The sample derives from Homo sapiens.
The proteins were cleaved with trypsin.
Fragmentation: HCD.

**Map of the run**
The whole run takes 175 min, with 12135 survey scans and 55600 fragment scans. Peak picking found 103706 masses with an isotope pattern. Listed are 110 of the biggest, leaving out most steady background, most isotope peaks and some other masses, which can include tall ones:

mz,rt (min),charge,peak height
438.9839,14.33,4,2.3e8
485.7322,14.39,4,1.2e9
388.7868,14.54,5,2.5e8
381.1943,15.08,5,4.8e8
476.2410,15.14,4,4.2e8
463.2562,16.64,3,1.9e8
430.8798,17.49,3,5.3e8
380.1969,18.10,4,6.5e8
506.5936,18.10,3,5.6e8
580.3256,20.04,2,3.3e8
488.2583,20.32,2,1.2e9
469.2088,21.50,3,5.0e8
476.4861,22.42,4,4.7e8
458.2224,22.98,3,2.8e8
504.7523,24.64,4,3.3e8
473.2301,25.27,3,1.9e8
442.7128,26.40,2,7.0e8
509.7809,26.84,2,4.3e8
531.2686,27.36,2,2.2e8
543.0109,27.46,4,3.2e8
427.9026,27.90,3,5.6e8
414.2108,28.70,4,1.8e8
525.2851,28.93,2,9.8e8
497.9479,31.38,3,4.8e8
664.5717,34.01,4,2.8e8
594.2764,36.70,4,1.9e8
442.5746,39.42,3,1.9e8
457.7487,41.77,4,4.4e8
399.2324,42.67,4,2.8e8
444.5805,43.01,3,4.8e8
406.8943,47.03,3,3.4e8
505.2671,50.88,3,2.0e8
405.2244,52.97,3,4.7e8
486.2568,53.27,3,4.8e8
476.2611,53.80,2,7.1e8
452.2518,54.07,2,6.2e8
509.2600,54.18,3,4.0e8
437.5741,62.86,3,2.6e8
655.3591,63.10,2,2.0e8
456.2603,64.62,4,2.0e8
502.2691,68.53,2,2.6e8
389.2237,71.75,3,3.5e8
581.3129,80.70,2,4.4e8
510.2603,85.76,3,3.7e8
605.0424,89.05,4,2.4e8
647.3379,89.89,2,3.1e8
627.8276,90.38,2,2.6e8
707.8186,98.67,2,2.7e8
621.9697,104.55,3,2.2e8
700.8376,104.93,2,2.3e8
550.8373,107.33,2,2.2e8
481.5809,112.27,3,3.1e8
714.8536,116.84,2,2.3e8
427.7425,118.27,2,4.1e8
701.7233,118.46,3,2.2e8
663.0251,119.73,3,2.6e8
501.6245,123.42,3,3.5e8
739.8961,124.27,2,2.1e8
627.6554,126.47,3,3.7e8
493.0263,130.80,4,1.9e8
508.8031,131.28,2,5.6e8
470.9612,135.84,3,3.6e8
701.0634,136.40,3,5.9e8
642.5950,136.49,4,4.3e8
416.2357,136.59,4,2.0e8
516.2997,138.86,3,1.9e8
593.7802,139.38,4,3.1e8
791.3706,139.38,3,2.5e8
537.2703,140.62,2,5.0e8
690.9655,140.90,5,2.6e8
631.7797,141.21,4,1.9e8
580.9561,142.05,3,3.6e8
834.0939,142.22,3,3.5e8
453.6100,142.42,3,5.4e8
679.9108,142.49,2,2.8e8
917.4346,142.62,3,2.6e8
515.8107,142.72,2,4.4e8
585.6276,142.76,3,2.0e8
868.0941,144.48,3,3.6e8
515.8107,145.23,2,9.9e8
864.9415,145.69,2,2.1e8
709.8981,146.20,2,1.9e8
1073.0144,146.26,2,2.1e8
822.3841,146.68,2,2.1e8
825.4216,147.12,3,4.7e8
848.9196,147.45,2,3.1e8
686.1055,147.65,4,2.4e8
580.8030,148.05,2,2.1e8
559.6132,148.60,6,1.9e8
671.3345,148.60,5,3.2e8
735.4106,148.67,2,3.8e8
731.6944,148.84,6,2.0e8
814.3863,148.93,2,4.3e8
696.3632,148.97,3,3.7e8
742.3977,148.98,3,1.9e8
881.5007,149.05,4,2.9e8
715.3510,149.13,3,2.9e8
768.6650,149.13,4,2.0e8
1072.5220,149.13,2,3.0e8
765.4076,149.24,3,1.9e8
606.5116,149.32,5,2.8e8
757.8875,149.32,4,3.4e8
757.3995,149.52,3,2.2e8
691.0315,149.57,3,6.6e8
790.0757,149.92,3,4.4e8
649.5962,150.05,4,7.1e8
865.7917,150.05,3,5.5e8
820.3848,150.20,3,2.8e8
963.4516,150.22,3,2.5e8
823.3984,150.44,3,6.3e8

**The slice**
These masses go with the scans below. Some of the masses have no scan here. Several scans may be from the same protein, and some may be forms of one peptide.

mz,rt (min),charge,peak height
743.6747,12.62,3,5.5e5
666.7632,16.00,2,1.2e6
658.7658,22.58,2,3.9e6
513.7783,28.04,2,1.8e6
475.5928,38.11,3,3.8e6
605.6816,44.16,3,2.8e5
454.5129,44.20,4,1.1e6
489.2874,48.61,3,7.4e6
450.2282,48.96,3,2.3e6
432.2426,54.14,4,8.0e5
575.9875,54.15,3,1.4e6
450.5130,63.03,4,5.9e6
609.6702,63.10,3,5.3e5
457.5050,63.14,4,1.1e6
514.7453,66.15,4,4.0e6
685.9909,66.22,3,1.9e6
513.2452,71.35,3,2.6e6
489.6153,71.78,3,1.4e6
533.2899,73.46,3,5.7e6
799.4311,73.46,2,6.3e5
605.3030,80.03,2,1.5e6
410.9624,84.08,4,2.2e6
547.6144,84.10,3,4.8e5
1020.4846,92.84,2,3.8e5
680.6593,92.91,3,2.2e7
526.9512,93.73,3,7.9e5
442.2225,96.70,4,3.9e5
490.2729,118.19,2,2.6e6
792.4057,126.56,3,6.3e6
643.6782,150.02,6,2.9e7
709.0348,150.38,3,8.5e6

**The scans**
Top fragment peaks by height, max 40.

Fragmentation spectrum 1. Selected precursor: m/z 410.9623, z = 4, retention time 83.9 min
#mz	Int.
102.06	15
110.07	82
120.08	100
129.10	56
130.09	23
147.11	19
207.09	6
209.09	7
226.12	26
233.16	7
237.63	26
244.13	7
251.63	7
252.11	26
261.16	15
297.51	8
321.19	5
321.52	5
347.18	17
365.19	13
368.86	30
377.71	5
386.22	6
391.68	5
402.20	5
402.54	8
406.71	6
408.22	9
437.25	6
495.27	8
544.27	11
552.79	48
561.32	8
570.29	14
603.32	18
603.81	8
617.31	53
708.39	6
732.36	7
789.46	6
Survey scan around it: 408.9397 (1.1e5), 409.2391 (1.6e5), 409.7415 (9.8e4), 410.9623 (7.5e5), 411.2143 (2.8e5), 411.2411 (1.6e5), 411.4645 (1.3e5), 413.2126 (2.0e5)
Suggested sequence: HNLHLRFADEFNK
Est. probability: 99%
Peaks accounted for: 102.06 immonium E; 110.07 immonium H; 120.08 immonium F; 129.10 y1-H2O; 130.09 y1-NH3; 147.11 y1; 244.13 y2-NH3; 251.63 b4^2+; 252.11 b2; 261.16 y2; 347.18 b3-H2O; 365.19 b3; 368.86 b9^3+; 377.71 b6-NH3^2+; 386.22 b6^2+; 406.71 p-NH3^4+; 408.22 y3; 495.27 b8^2+; 544.27 b9-NH3^2+; 552.79 b9^2+; 570.29 y9^2+; 617.31 b10^2+

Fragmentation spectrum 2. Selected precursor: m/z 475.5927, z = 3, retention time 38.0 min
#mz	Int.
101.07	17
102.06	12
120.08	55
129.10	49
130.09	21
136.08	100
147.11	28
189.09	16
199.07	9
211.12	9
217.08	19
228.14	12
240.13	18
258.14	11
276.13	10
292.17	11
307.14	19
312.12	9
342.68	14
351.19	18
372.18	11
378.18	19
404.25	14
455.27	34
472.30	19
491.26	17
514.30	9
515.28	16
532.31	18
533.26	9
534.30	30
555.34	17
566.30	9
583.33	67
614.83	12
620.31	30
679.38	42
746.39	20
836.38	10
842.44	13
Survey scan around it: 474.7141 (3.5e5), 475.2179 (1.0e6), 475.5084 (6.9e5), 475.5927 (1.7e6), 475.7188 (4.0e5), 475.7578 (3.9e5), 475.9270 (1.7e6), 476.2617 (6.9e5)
Suggested sequence: ARLNQYFQKEK
Est. probability: 99%
Peaks accounted for: 101.07 immonium Q; 102.06 immonium E; 120.08 immonium F; 129.10 y1-H2O; 130.09 y1-NH3; 136.08 immonium Y; 147.11 y1; 211.12 b2-NH3; 228.14 b2; 258.14 y2-H2O; 292.17 b5^2+; 404.25 y3; 455.27 b4; 514.30 y4-H2O; 515.28 y4-NH3; 532.31 y4; 555.34 a5; 566.30 b5-NH3; 583.33 b5; 679.38 y5; 746.39 b6; 842.44 y6

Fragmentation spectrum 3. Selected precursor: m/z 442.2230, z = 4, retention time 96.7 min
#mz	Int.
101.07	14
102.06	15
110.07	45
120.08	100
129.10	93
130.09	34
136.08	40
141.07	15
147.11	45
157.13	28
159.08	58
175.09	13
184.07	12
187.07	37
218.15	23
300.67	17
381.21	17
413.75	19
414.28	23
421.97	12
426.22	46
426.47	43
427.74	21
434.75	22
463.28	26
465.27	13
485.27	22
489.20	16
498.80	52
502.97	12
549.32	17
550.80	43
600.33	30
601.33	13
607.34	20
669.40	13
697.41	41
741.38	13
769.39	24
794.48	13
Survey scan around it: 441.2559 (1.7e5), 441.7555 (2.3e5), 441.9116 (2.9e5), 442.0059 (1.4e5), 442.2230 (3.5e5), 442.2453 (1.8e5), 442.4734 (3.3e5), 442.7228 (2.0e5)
Suggested sequence: M(ox)FEELGQRLQHYAK
Est. probability: 90%
Peaks accounted for: 101.07 immonium Q; 102.06 immonium E; 110.07 immonium H; 120.08 immonium F; 129.10 y1-H2O; 130.09 y1-NH3; 136.08 immonium Y; 147.11 y1; 218.15 y2; 381.21 y3; 426.22 p-CH4SO^4+; 426.47 p-CH4SO^4+ M+1; 489.20 b4-CH4SO; 550.80 y9^2+; 607.34 y10^2+

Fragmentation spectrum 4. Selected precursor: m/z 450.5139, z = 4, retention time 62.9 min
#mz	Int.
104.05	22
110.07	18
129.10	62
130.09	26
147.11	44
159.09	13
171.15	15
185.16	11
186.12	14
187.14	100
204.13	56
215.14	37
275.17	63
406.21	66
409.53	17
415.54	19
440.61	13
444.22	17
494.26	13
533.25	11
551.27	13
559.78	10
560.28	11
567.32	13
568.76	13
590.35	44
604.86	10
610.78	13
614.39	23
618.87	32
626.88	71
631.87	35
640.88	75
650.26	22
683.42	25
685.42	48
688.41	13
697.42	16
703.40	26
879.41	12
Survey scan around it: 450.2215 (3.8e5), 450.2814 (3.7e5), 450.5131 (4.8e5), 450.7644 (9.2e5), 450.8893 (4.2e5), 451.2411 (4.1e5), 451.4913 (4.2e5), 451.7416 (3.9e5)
Suggested sequence: VLRPLRTQTGGTIMAGK
Est. probability: 90%
Peaks accounted for: 104.05 immonium M; 129.10 y1-H2O; 130.09 y1-NH3; 147.11 y1; 185.16 a2; 186.12 y2-H2O; 187.14 internal-TI-CO; 204.13 y2; 215.14 internal-TI; 275.17 y3; 406.21 y4; 567.32 y16^3+; 590.35 b11^2+; 631.87 b12-H2O^2+; 640.88 b12^2+; 688.41 b13-H2O^2+; 697.42 b13^2+

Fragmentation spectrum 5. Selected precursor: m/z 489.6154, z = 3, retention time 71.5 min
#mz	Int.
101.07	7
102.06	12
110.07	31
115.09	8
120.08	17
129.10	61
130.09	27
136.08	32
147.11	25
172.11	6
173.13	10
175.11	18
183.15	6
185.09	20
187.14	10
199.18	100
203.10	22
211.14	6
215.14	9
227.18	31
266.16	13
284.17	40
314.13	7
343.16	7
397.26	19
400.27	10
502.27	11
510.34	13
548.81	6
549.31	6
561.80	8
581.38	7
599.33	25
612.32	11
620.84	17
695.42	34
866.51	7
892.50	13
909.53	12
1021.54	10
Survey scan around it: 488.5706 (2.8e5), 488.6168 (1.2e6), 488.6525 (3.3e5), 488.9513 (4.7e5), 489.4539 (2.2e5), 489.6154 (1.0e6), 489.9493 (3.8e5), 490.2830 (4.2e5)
Suggested sequence: ILTTEGR(cit)NALIHK
Est. probability: 80%
Not ruled out: ILTTEGRN(deam)ALIHK 10%
These differ only in where the modification sits.
Peaks accounted for (first sequence): 102.06 immonium E; 110.07 immonium H; 129.10 y1-H2O; 130.09 y1-NH3; 147.11 y1; 175.11 internal-TT-CO; 185.09 internal-TT-H2O; 187.14 internal-LT-CO; 199.18 a2; 203.10 internal-TT; 215.14 internal-LT; 227.18 b2; 266.16 y2-H2O; 284.17 y2; 397.26 y3; 510.34 y4; 561.80 y10-NH3^2+; 581.38 y5; 612.32 y11-NH3^2+; 620.84 y11^2+; 695.42 y6; 892.50 y8-NH3; 909.53 y8; 1021.54 y9-NH3

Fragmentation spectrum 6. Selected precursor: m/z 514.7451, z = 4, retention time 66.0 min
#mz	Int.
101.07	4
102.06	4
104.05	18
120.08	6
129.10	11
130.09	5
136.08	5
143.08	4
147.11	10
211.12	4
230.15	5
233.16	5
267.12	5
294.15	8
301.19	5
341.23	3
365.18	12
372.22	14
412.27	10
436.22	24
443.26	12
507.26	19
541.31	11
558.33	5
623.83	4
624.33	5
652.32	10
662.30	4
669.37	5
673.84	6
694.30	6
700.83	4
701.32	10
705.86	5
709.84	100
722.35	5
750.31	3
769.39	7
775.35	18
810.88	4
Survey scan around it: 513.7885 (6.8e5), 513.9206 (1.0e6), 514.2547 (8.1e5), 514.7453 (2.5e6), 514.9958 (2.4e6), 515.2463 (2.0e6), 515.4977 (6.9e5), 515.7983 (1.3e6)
Suggested sequence: ARLAEQAERYDDMAAAM(ox)K
Est. probability: 90%
Not ruled out: ARLAEQAERYDDMASAMK 10%
More than one peptide fits the precursor and some of the fragments.
Peaks accounted for (first sequence): 101.07 immonium Q; 102.06 immonium E; 104.05 immonium M; 129.10 y1-H2O; 130.09 y1-NH3; 136.08 immonium Y; 143.08 internal-AA; 147.11 y1; 211.12 b2-NH3; 230.15 y2-CH4SO; 294.15 y2; 301.19 y3-CH4SO; 341.23 b3; 365.18 y3; 372.22 y4-CH4SO; 412.27 b4; 436.22 y4; 443.26 y5-CH4SO; 507.26 y5; 541.31 b5; 652.32 b11^2+; 662.30 y12-CH4SO^2+; 669.37 b6; 694.30 y12^2+; 700.83 b12-H2O^2+; 701.32 b12-NH3^2+; 709.84 b12^2+; 775.35 b13^2+; 810.88 b14^2+

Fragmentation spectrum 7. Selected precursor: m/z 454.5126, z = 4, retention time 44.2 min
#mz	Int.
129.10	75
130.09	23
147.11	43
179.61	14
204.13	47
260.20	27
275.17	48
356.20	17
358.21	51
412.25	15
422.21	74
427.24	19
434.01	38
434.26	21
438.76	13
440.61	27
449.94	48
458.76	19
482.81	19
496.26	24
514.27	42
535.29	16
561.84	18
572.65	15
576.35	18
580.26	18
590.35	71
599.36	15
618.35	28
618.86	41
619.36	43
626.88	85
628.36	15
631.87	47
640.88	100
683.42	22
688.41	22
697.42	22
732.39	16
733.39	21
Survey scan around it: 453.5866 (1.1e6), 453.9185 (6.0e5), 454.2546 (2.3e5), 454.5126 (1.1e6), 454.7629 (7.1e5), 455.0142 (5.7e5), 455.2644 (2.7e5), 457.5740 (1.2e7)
Against scan 4, the neutral mass is about 15.99 Da heavier. Shared peaks include scan 4's b11^2+, b12^2+, b13^2+, y1, y2 and y3. Shifted by that mass, divided by the ion's charge: that scan's y4 to 422.21, y16^3+ to 572.65.
Suggested sequence: VLRPLRTQTGGTIM(ox)AGK
Est. probability: 99%
Peaks accounted for: 129.10 y1-H2O; 130.09 y1-NH3; 147.11 y1; 204.13 y2; 275.17 y3; 358.21 y4-CH4SO; 422.21 y4; 482.81 b8^2+; 535.29 y5; 561.84 b10^2+; 572.65 y16^3+; 590.35 b11^2+; 631.87 b12-H2O^2+; 640.88 b12^2+; 688.41 b13-H2O^2+; 697.42 b13^2+
Further peaks fit a co-eluting peptide: RAQASLNSGVDLK/3 at m/z 453.58, with 260.20 y2; 356.20 b3; 427.24 b4; 514.27 b5; 618.35 y6; 732.39 y7

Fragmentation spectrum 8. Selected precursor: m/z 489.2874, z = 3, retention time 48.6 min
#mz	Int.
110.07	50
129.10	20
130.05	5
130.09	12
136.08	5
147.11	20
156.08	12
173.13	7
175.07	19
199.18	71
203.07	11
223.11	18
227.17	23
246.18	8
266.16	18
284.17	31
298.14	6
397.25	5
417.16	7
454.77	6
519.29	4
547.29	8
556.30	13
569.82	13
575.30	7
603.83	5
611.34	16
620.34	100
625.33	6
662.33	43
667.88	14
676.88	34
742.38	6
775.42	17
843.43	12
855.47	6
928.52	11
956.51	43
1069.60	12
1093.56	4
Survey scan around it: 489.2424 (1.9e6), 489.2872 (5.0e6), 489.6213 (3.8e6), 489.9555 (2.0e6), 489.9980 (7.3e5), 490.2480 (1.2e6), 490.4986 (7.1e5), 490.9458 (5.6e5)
Suggested sequence: ILTTEGRNALIHK
Est. probability: 99%
Peaks accounted for: 110.07 immonium H; 129.10 y1-H2O; 130.09 y1-NH3; 147.11 y1; 199.18 a2; 227.17 b2; 266.16 y2-H2O; 284.17 y2; 397.25 y3; 454.77 y8^2+; 519.29 y9^2+; 569.82 y10^2+; 611.34 y11-H2O^2+; 620.34 y11^2+; 667.88 y12-H2O^2+; 676.88 y12^2+; 928.52 a9; 956.51 b9; 1069.60 b10

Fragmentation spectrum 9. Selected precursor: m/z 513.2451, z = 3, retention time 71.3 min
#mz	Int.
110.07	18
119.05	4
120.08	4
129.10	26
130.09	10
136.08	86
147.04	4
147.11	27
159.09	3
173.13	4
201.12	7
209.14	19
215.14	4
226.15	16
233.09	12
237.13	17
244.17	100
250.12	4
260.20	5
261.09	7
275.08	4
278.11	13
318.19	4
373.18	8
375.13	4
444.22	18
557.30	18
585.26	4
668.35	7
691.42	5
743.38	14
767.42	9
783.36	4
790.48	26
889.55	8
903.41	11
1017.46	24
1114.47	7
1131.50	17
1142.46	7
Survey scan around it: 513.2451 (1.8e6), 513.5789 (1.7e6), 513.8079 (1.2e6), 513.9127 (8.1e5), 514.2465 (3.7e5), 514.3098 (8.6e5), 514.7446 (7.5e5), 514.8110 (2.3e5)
Suggested sequence: YNNC(cam)WLARTDPK
Est. probability: 90%
Peaks accounted for: 129.10 y1-H2O; 130.09 y1-NH3; 136.08 immonium Y; 147.11 y1; 159.09 immonium W; 226.15 y2-H2O; 244.17 y2; 250.12 a2; 261.09 b2-NH3; 275.08 internal-NC(cam); 278.11 b2; 373.18 internal-RTD; 375.13 b3-NH3; 444.22 internal-ARTD
Further peaks fit a co-eluting peptide: HVVFGQVIK/2 at m/z 513.81, with 237.13 b2; 260.20 y2; 668.35 b6; 767.42 b7; 790.48 y7; 889.55 y8

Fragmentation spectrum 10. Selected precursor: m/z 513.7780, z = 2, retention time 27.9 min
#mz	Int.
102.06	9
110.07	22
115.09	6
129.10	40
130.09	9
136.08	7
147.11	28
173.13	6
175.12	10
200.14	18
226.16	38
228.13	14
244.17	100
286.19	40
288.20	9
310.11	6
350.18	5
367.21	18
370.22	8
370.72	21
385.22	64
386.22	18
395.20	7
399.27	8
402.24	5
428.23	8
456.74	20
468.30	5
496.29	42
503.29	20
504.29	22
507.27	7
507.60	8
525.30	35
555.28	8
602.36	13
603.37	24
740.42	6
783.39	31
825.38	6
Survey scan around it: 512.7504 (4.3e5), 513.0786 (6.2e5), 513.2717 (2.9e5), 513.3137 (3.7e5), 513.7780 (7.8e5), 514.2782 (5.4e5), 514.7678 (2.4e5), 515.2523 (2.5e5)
Suggested sequence: (ac)-SEPKAIDPK
Est. probability: 90%
Peaks accounted for: 102.06 a1; 129.10 y1-H2O; 130.09 y1-NH3; 147.11 y1; 226.16 y2-H2O; 244.17 y2; 525.30 y5-H2O; 555.28 b5; 783.39 b7

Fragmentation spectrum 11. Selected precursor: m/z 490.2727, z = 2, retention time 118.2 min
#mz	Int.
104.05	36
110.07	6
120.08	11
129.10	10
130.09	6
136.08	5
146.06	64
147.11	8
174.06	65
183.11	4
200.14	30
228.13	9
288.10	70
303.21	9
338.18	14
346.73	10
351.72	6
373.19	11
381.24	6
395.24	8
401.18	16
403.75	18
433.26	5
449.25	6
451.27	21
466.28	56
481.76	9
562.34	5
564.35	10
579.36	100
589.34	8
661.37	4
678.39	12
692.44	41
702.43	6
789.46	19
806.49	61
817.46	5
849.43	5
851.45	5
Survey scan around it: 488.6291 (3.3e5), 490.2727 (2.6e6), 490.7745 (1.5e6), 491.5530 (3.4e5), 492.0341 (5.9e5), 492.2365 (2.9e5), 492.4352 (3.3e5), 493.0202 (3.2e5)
Suggested sequence: (ac)-MNLLYRK
Est. probability: 99%
Peaks accounted for: 104.05 immonium M; 129.10 y1-H2O; 130.09 y1-NH3; 136.08 immonium Y; 146.06 a1; 147.11 y1; 174.06 b1; 200.14 internal-NL-CO; 228.13 internal-NL; 288.10 b2; 303.21 y2; 346.73 y5^2+; 373.19 a3; 395.24 y6-NH3^2+; 401.18 b3; 403.75 y6^2+; 433.26 internal-LYR; 449.25 y3-NH3; 466.28 y3; 481.76 p-NH3^2+; 562.34 y4-NH3; 579.36 y4; 692.44 y5; 789.46 y6-NH3; 806.49 y6

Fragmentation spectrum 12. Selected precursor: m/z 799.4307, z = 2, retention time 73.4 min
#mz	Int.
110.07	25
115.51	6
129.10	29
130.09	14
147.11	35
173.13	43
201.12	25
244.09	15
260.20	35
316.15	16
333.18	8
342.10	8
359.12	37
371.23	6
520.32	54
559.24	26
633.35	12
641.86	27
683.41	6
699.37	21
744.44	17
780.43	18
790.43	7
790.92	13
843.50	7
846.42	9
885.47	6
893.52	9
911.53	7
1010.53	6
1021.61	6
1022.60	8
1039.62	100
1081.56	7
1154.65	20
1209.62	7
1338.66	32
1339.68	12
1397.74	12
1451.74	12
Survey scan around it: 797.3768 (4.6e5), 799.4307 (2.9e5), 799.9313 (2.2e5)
Suggested sequence: SLDQDPVVRAQEIK
Est. probability: 99%
Peaks accounted for: 129.10 y1-H2O; 130.09 y1-NH3; 147.11 y1; 173.13 a2; 201.12 b2; 244.09 internal-DQ; 260.20 y2; 316.15 b3; 359.12 internal-DQD; 371.23 y3-H2O; 520.32 y9^2+; 559.24 b5; 633.35 y11-NH3^2+; 641.86 y11^2+; 699.37 y12^2+; 744.44 y6; 790.43 p-H2O^2+; 790.92 p-NH3^2+; 843.50 y7; 1010.53 b9; 1021.61 y9-H2O; 1022.60 y9-NH3; 1039.62 y9; 1081.56 b10; 1154.65 y10; 1209.62 b11; 1338.66 b12; 1397.74 y12; 1451.74 b13

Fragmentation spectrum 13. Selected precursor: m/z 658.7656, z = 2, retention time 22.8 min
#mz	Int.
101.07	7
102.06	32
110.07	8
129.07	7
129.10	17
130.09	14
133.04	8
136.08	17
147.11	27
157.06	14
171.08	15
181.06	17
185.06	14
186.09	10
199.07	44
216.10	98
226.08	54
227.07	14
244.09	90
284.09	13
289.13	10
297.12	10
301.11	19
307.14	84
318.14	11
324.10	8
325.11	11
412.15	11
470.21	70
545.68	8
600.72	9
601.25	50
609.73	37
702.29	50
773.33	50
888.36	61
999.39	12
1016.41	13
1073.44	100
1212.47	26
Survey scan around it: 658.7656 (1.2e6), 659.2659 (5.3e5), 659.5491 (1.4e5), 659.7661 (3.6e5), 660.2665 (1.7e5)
Suggested sequence: NEGQDATMYC(cam)K
Est. probability: 99%
Peaks accounted for: 101.07 immonium Q; 102.06 immonium E; 129.10 y1-H2O; 130.09 y1-NH3; 133.04 immonium C(cam); 136.08 immonium Y; 147.11 y1; 186.09 internal-GQ; 216.10 a2; 226.08 b2-H2O; 227.07 b2-NH3; 244.09 b2; 284.09 b3-NH3; 289.13 y2-H2O; 301.11 b3; 307.14 y2; 324.10 internal-YC(cam); 412.15 b4-NH3; 470.21 y3; 601.25 y4; 702.29 y5; 773.33 y6; 888.36 y7; 999.39 y8-NH3; 1016.41 y8; 1073.44 y9

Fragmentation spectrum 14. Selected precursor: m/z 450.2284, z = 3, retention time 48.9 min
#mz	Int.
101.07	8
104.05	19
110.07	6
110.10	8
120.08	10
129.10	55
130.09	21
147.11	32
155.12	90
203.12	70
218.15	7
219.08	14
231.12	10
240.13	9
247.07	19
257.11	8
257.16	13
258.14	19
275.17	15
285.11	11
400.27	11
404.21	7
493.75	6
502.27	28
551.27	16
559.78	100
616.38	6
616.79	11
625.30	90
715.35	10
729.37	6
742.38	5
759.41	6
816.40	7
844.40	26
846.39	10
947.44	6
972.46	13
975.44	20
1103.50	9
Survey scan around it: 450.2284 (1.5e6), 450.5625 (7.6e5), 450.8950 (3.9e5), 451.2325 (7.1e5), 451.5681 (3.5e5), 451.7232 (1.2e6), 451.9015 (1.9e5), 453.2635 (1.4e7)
Suggested sequence: VMDMIRAQEQK
Est. probability: 99%
Peaks accounted for: 101.07 immonium Q; 104.05 immonium M; 129.10 y1-H2O; 130.09 y1-NH3; 147.11 y1; 203.12 a2; 219.08 internal-MD-CO; 231.12 b2; 247.07 internal-MD; 257.16 y2-H2O; 258.14 y2-NH3; 275.17 y2; 404.21 y3; 493.75 y8-NH3^2+; 502.27 y8^2+; 551.27 y9-NH3^2+; 559.78 y9^2+; 616.79 y10-NH3^2+; 625.30 y10^2+; 742.38 y6-NH3; 759.41 y6

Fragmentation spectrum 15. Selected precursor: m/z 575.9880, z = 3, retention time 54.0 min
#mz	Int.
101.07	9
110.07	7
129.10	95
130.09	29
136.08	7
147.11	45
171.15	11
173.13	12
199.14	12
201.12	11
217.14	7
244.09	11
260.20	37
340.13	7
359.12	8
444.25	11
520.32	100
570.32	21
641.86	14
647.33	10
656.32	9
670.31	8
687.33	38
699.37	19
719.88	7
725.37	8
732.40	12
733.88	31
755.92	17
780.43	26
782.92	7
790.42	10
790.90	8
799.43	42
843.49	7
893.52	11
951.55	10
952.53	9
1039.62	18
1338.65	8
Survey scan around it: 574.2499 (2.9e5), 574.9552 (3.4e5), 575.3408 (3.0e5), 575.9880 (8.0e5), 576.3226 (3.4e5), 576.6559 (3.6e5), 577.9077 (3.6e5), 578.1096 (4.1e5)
Compared with scan 12, this peptide measures about 128.10 Da heavier. Shared peaks include scan 12's y1, y2, y9, y9^2+, y11^2+ and y12^2+. Shifted by that mass: scan 12's b3 to 444.25 (b4 here), b5 to 687.33 (b6 here).
Suggested sequence: KSLDQDPVVRAQEIK
Est. probability: 99%
Peaks accounted for: 101.07 immonium Q; 129.10 y1-H2O; 130.09 y1-NH3; 147.11 y1; 171.15 internal-VV-CO; 173.13 internal-SL-CO; 199.14 internal-VV; 201.12 internal-SL; 244.09 internal-DQ; 260.20 y2; 359.12 internal-DQD; 444.25 b4; 520.32 y9^2+; 570.32 p-NH3^3+; 641.86 y11^2+; 670.31 b6-NH3; 687.33 b6; 699.37 y12^2+; 725.37 b13-NH3^2+; 733.88 b13^2+; 790.42 b14^2+; 799.43 y14^2+; 1039.62 y9

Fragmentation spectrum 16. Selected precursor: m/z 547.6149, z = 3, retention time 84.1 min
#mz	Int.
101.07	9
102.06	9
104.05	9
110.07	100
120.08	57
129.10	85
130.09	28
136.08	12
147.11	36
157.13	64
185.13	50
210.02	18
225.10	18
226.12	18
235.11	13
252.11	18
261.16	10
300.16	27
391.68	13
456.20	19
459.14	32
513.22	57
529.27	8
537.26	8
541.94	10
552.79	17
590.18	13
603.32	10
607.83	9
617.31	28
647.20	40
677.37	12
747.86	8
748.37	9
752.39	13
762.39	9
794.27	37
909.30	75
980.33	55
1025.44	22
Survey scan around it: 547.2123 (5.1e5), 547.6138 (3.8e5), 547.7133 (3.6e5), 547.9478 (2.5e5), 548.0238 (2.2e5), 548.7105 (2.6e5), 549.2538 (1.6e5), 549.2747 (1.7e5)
The same neutral mass as scan 1, at another charge and at about the same time. The peaks in common include scan 1's b2, b9^2+, b10^2+, y1 and y2.
Suggested sequence: HNLHLRFADEFNK
Est. probability: 99%
Peaks accounted for: 102.06 immonium E; 110.07 immonium H; 120.08 immonium F; 129.10 y1-H2O; 130.09 y1-NH3; 147.11 y1; 252.11 b2; 261.16 y2; 537.26 y4; 541.94 p-NH3^3+; 552.79 b9^2+; 617.31 b10^2+; 747.86 b12^2+; 748.37 b12^2+ M+1; 752.39 y12^2+

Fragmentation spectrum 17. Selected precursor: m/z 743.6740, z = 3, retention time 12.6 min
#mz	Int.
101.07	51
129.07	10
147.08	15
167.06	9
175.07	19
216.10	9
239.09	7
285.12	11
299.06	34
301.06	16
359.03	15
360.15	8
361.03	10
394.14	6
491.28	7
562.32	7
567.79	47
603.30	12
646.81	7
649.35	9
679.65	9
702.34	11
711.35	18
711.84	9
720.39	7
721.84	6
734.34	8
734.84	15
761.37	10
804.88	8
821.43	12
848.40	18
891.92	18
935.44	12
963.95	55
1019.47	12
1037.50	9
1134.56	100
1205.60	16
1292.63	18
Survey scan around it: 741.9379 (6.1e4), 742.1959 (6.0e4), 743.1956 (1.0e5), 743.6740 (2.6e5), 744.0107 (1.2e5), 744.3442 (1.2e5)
Suggested sequence: SSQGSSSSTQSAPSETASASKEK
Est. probability: 99%
Peaks accounted for: 101.07 immonium Q; 147.08 a2; 175.07 b2; 216.10 internal-SQ; 285.12 b3-H2O; 360.15 b4; 491.28 y4; 562.32 y5; 567.79 y11^2+; 603.30 y12^2+; 646.81 y13^2+; 649.35 y6; 702.34 y14-NH3^2+; 720.39 y7; 761.37 y15^2+; 804.88 y16^2+; 821.43 y8; 848.40 y17^2+; 891.92 y18^2+; 935.44 y19^2+; 963.95 y20^2+; 1019.47 y21-NH3^2+; 1037.50 y10; 1134.56 y11; 1205.60 y12; 1292.63 y13

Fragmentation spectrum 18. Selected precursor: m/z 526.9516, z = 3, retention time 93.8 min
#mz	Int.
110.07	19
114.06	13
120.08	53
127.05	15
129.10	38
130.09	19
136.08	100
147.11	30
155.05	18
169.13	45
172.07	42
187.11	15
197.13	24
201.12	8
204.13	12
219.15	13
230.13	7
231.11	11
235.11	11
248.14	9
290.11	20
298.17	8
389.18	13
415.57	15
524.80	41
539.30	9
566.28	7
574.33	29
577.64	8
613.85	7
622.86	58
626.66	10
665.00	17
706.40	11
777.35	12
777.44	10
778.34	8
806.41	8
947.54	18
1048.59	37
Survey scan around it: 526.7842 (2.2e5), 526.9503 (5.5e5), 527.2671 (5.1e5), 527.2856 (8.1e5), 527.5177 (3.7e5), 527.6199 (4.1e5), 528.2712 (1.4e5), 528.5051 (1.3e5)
Suggested sequence: GNYPVTGLAFRQAGK
Est. probability: 99%
Peaks accounted for: 120.08 immonium F; 129.10 y1-H2O; 130.09 y1-NH3; 136.08 immonium Y; 147.11 y1; 155.05 b2-NH3; 169.13 internal-PV-CO; 172.07 b2; 187.11 y2-NH3; 197.13 internal-PV; 201.12 internal-VT; 204.13 y2; 298.17 internal-PVT; 415.57 y12^3+; 524.80 y10^2+; 574.33 y11^2+; 613.85 y12-H2O^2+; 622.86 y12^2+; 706.40 y6; 777.44 y7; 947.54 y9; 1048.59 y10

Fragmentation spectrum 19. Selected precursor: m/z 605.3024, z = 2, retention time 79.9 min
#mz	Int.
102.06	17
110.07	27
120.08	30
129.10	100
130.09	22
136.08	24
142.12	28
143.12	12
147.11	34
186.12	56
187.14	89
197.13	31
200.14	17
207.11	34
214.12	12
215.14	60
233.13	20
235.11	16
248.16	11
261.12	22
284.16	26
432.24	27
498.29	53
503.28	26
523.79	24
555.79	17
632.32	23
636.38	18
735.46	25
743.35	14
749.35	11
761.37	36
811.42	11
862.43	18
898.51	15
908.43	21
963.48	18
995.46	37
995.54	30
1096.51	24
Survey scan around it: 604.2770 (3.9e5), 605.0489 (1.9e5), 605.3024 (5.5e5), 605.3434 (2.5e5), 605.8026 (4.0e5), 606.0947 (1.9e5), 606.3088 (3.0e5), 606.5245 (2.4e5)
Suggested sequence: ITSFEEAKGLD
Est. probability: 99%
Peaks accounted for: 102.06 immonium E; 120.08 immonium F; 186.12 internal-KG; 187.14 a2; 197.13 b2-H2O; 200.14 internal-AK; 207.11 internal-SF-CO; 215.14 b2; 235.11 internal-SF; 284.16 b3-H2O; 432.24 y4; 503.28 y5; 632.32 y6; 743.35 y7-H2O; 761.37 y7; 908.43 y8; 963.48 b9; 995.46 y9; 1096.51 y10

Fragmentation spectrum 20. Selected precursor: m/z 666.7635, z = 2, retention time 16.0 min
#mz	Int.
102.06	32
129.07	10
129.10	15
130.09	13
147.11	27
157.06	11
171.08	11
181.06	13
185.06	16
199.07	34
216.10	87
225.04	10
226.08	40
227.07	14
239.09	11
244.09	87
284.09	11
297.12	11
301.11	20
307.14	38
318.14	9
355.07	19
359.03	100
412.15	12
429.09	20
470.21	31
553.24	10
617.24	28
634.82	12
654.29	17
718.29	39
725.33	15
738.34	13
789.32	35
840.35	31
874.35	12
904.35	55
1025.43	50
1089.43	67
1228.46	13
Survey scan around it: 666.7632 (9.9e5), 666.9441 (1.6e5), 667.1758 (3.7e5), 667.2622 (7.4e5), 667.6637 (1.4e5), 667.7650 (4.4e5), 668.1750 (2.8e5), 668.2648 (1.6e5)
Relative to scan 13, the neutral mass is about 16.00 Da heavier. The peaks in common include scan 13's b2, b3, y1, y2 and y3. Moved by the same mass: scan 13's y4 to 617.24, y5 to 718.29, y6 to 789.32, y7 to 904.35, y9 to 1089.43.
Suggested sequence: NEGQDATM(ox)YC(cam)K
Est. probability: 99%
Peaks accounted for: 102.06 immonium E; 129.10 y1-H2O; 130.09 y1-NH3; 147.11 y1; 216.10 a2; 226.08 b2-H2O; 227.07 b2-NH3; 244.09 b2; 284.09 b3-NH3; 301.11 b3; 307.14 y2; 412.15 b4-NH3; 470.21 y3; 617.24 y4; 654.29 y5-CH4SO; 718.29 y5; 725.33 y6-CH4SO; 789.32 y6; 840.35 y7-CH4SO; 904.35 y7; 1025.43 y9-CH4SO; 1089.43 y9

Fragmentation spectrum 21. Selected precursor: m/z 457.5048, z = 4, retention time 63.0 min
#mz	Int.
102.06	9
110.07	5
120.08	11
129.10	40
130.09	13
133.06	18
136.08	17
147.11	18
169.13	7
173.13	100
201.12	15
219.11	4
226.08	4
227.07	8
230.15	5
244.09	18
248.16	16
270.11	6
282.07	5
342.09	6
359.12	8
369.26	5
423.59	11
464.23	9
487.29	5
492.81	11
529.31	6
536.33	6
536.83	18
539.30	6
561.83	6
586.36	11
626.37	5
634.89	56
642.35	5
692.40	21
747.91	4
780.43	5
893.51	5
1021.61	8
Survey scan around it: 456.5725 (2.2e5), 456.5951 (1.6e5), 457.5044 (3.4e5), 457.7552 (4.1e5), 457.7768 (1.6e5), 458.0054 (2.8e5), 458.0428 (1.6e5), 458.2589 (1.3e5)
Compared with scan 12, this peptide measures about 229.14 Da heavier. The peaks in common include scan 12's b2 and y1. Moved by the same mass, divided by the ion's charge: scan 12's y9^2+ to 634.89 (y11^2+ here).
Suggested sequence: SLDQDPVVRAQEIKTK
Est. probability: 99%
Peaks accounted for: 102.06 immonium E; 129.10 y1-H2O; 130.09 y1-NH3; 147.11 y1; 173.13 a2; 201.12 b2; 230.15 y2-H2O; 244.09 internal-DQ; 248.16 y2; 359.12 internal-DQD; 423.59 y11^3+; 487.29 y8^2+; 536.83 y9^2+; 586.36 y10^2+; 626.37 y11-NH3^2+; 634.89 y11^2+; 692.40 y12^2+; 747.91 y13-NH3^2+

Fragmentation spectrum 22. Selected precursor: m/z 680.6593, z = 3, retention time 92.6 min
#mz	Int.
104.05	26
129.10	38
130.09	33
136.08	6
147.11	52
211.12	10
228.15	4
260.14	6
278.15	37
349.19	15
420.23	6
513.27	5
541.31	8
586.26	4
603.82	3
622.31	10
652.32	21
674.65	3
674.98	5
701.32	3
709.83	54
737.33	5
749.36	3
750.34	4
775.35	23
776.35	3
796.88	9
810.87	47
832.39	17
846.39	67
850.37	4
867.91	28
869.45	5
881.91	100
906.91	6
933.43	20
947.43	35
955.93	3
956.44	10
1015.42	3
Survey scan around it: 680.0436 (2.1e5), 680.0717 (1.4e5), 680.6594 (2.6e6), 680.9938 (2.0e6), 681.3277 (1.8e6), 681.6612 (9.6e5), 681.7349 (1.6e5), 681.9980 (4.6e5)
Against scan 6, the neutral mass is about 16.00 Da lighter. The peaks in common include scan 6's b5, b11^2+, b12^2+, b13^2+, b14^2+ and y1. Moved by the same mass: scan 6's y2 to 278.15, y3 to 349.19, y4 to 420.23.
Suggested sequence: ARLAEQAERYDDMAAAMK
Est. probability: 99%
Peaks accounted for: 104.05 immonium M; 129.10 y1-H2O; 130.09 y1-NH3; 136.08 immonium Y; 147.11 y1; 211.12 b2-NH3; 228.15 b2; 260.14 y2-H2O; 278.15 y2; 349.19 y3; 420.23 y4; 513.27 b9^2+; 541.31 b5; 586.26 y10^2+; 622.31 y6; 652.32 b11^2+; 674.65 p-H2O^3+; 674.98 p-NH3^3+; 701.32 b12-NH3^2+; 709.83 b12^2+; 737.33 y7; 750.34 y13^2+; 775.35 b13^2+; 810.87 b14^2+; 846.39 b15^2+; 850.37 y15^2+; 869.45 b8; 881.91 b16^2+; 906.91 y16^2+; 947.43 b17^2+; 1015.42 y9

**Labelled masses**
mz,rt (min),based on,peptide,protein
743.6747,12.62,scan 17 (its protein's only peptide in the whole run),SSQGSSSSTQSAPSETASASKEK,ZMYND8 (rests on one peptide)
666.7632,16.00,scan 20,NEGQDATM(ox)YC(cam)K,NPTN
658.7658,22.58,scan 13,NEGQDATMYC(cam)K,NPTN
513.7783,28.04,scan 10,(ac)-SEPKAIDPK,PPP3CA
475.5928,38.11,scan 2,ARLNQYFQKEK,DHX9
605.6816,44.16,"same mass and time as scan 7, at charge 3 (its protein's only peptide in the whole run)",VLRPLRTQTGGTIM(ox)AGK,HDAC11 (rests on one peptide)
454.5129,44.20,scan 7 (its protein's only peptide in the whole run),VLRPLRTQTGGTIM(ox)AGK,HDAC11 (rests on one peptide)
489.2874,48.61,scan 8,ILTTEGRNALIHK,DHX9
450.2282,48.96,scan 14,VMDMIRAQEQK,VPS11
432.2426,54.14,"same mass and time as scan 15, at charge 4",KSLDQDPVVRAQEIK,HSPH1
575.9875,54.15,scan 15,KSLDQDPVVRAQEIK,HSPH1
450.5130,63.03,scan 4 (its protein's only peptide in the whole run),VLRPLRTQTGGTIMAGK,HDAC11 (rests on one peptide)
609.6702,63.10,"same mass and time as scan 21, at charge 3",SLDQDPVVRAQEIKTK,HSPH1
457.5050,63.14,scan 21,SLDQDPVVRAQEIKTK,HSPH1
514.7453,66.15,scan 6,ARLAEQAERYDDMAAAM(ox)K,YWHAG
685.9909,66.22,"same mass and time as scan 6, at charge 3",ARLAEQAERYDDMAAAM(ox)K,YWHAG
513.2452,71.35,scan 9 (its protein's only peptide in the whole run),YNNC(cam)WLARTDPK,PCK2 (rests on one peptide)
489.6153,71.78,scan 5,ILTTEGR(cit)NALIHK (site uncertain),DHX9
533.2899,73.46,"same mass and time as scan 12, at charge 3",SLDQDPVVRAQEIK,HSPH1
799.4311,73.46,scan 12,SLDQDPVVRAQEIK,HSPH1
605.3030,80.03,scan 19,ITSFEEAKGLD,PPP3CA
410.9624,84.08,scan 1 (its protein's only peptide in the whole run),HNLHLRFADEFNK,BPHL (rests on one peptide)
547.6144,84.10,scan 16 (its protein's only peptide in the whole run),HNLHLRFADEFNK,BPHL (rests on one peptide)
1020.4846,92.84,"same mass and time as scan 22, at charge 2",ARLAEQAERYDDMAAAMK,YWHAG
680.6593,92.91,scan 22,ARLAEQAERYDDMAAAMK,YWHAG
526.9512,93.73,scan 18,GNYPVTGLAFRQAGK,VPS11
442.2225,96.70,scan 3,M(ox)FEELGQRLQHYAK,HSPH1
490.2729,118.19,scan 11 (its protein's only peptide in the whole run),(ac)-MNLLYRK,NYAP1 (rests on one peptide)
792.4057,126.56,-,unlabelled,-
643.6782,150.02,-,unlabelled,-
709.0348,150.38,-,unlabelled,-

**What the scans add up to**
- Scans 2, 5 and 8: 2 peptides of ATP-dependent RNA helicase A (DHX9, Q08211). These scans cover residues 183-193 and 1012-1024 of its 1270 residues.
- Scans 3, 12, 15 and 21: 4 peptides of Heat shock protein 105 kDa (HSPH1, Q92598). These scans cover residues 715-728 and 772-788 of its 858 residues.
- Scans 10 and 19: 2 peptides of Protein phosphatase 3 catalytic subunit alpha (PPP3CA, Q08209). These scans cover residues 2-10 and 467-477 of its 521 residues.
- Scans 14 and 18: 2 peptides of Vacuolar protein sorting-associated protein 11 homolog (VPS11, Q9H270). These scans cover residues 185-199 and 867-877 of its 941 residues.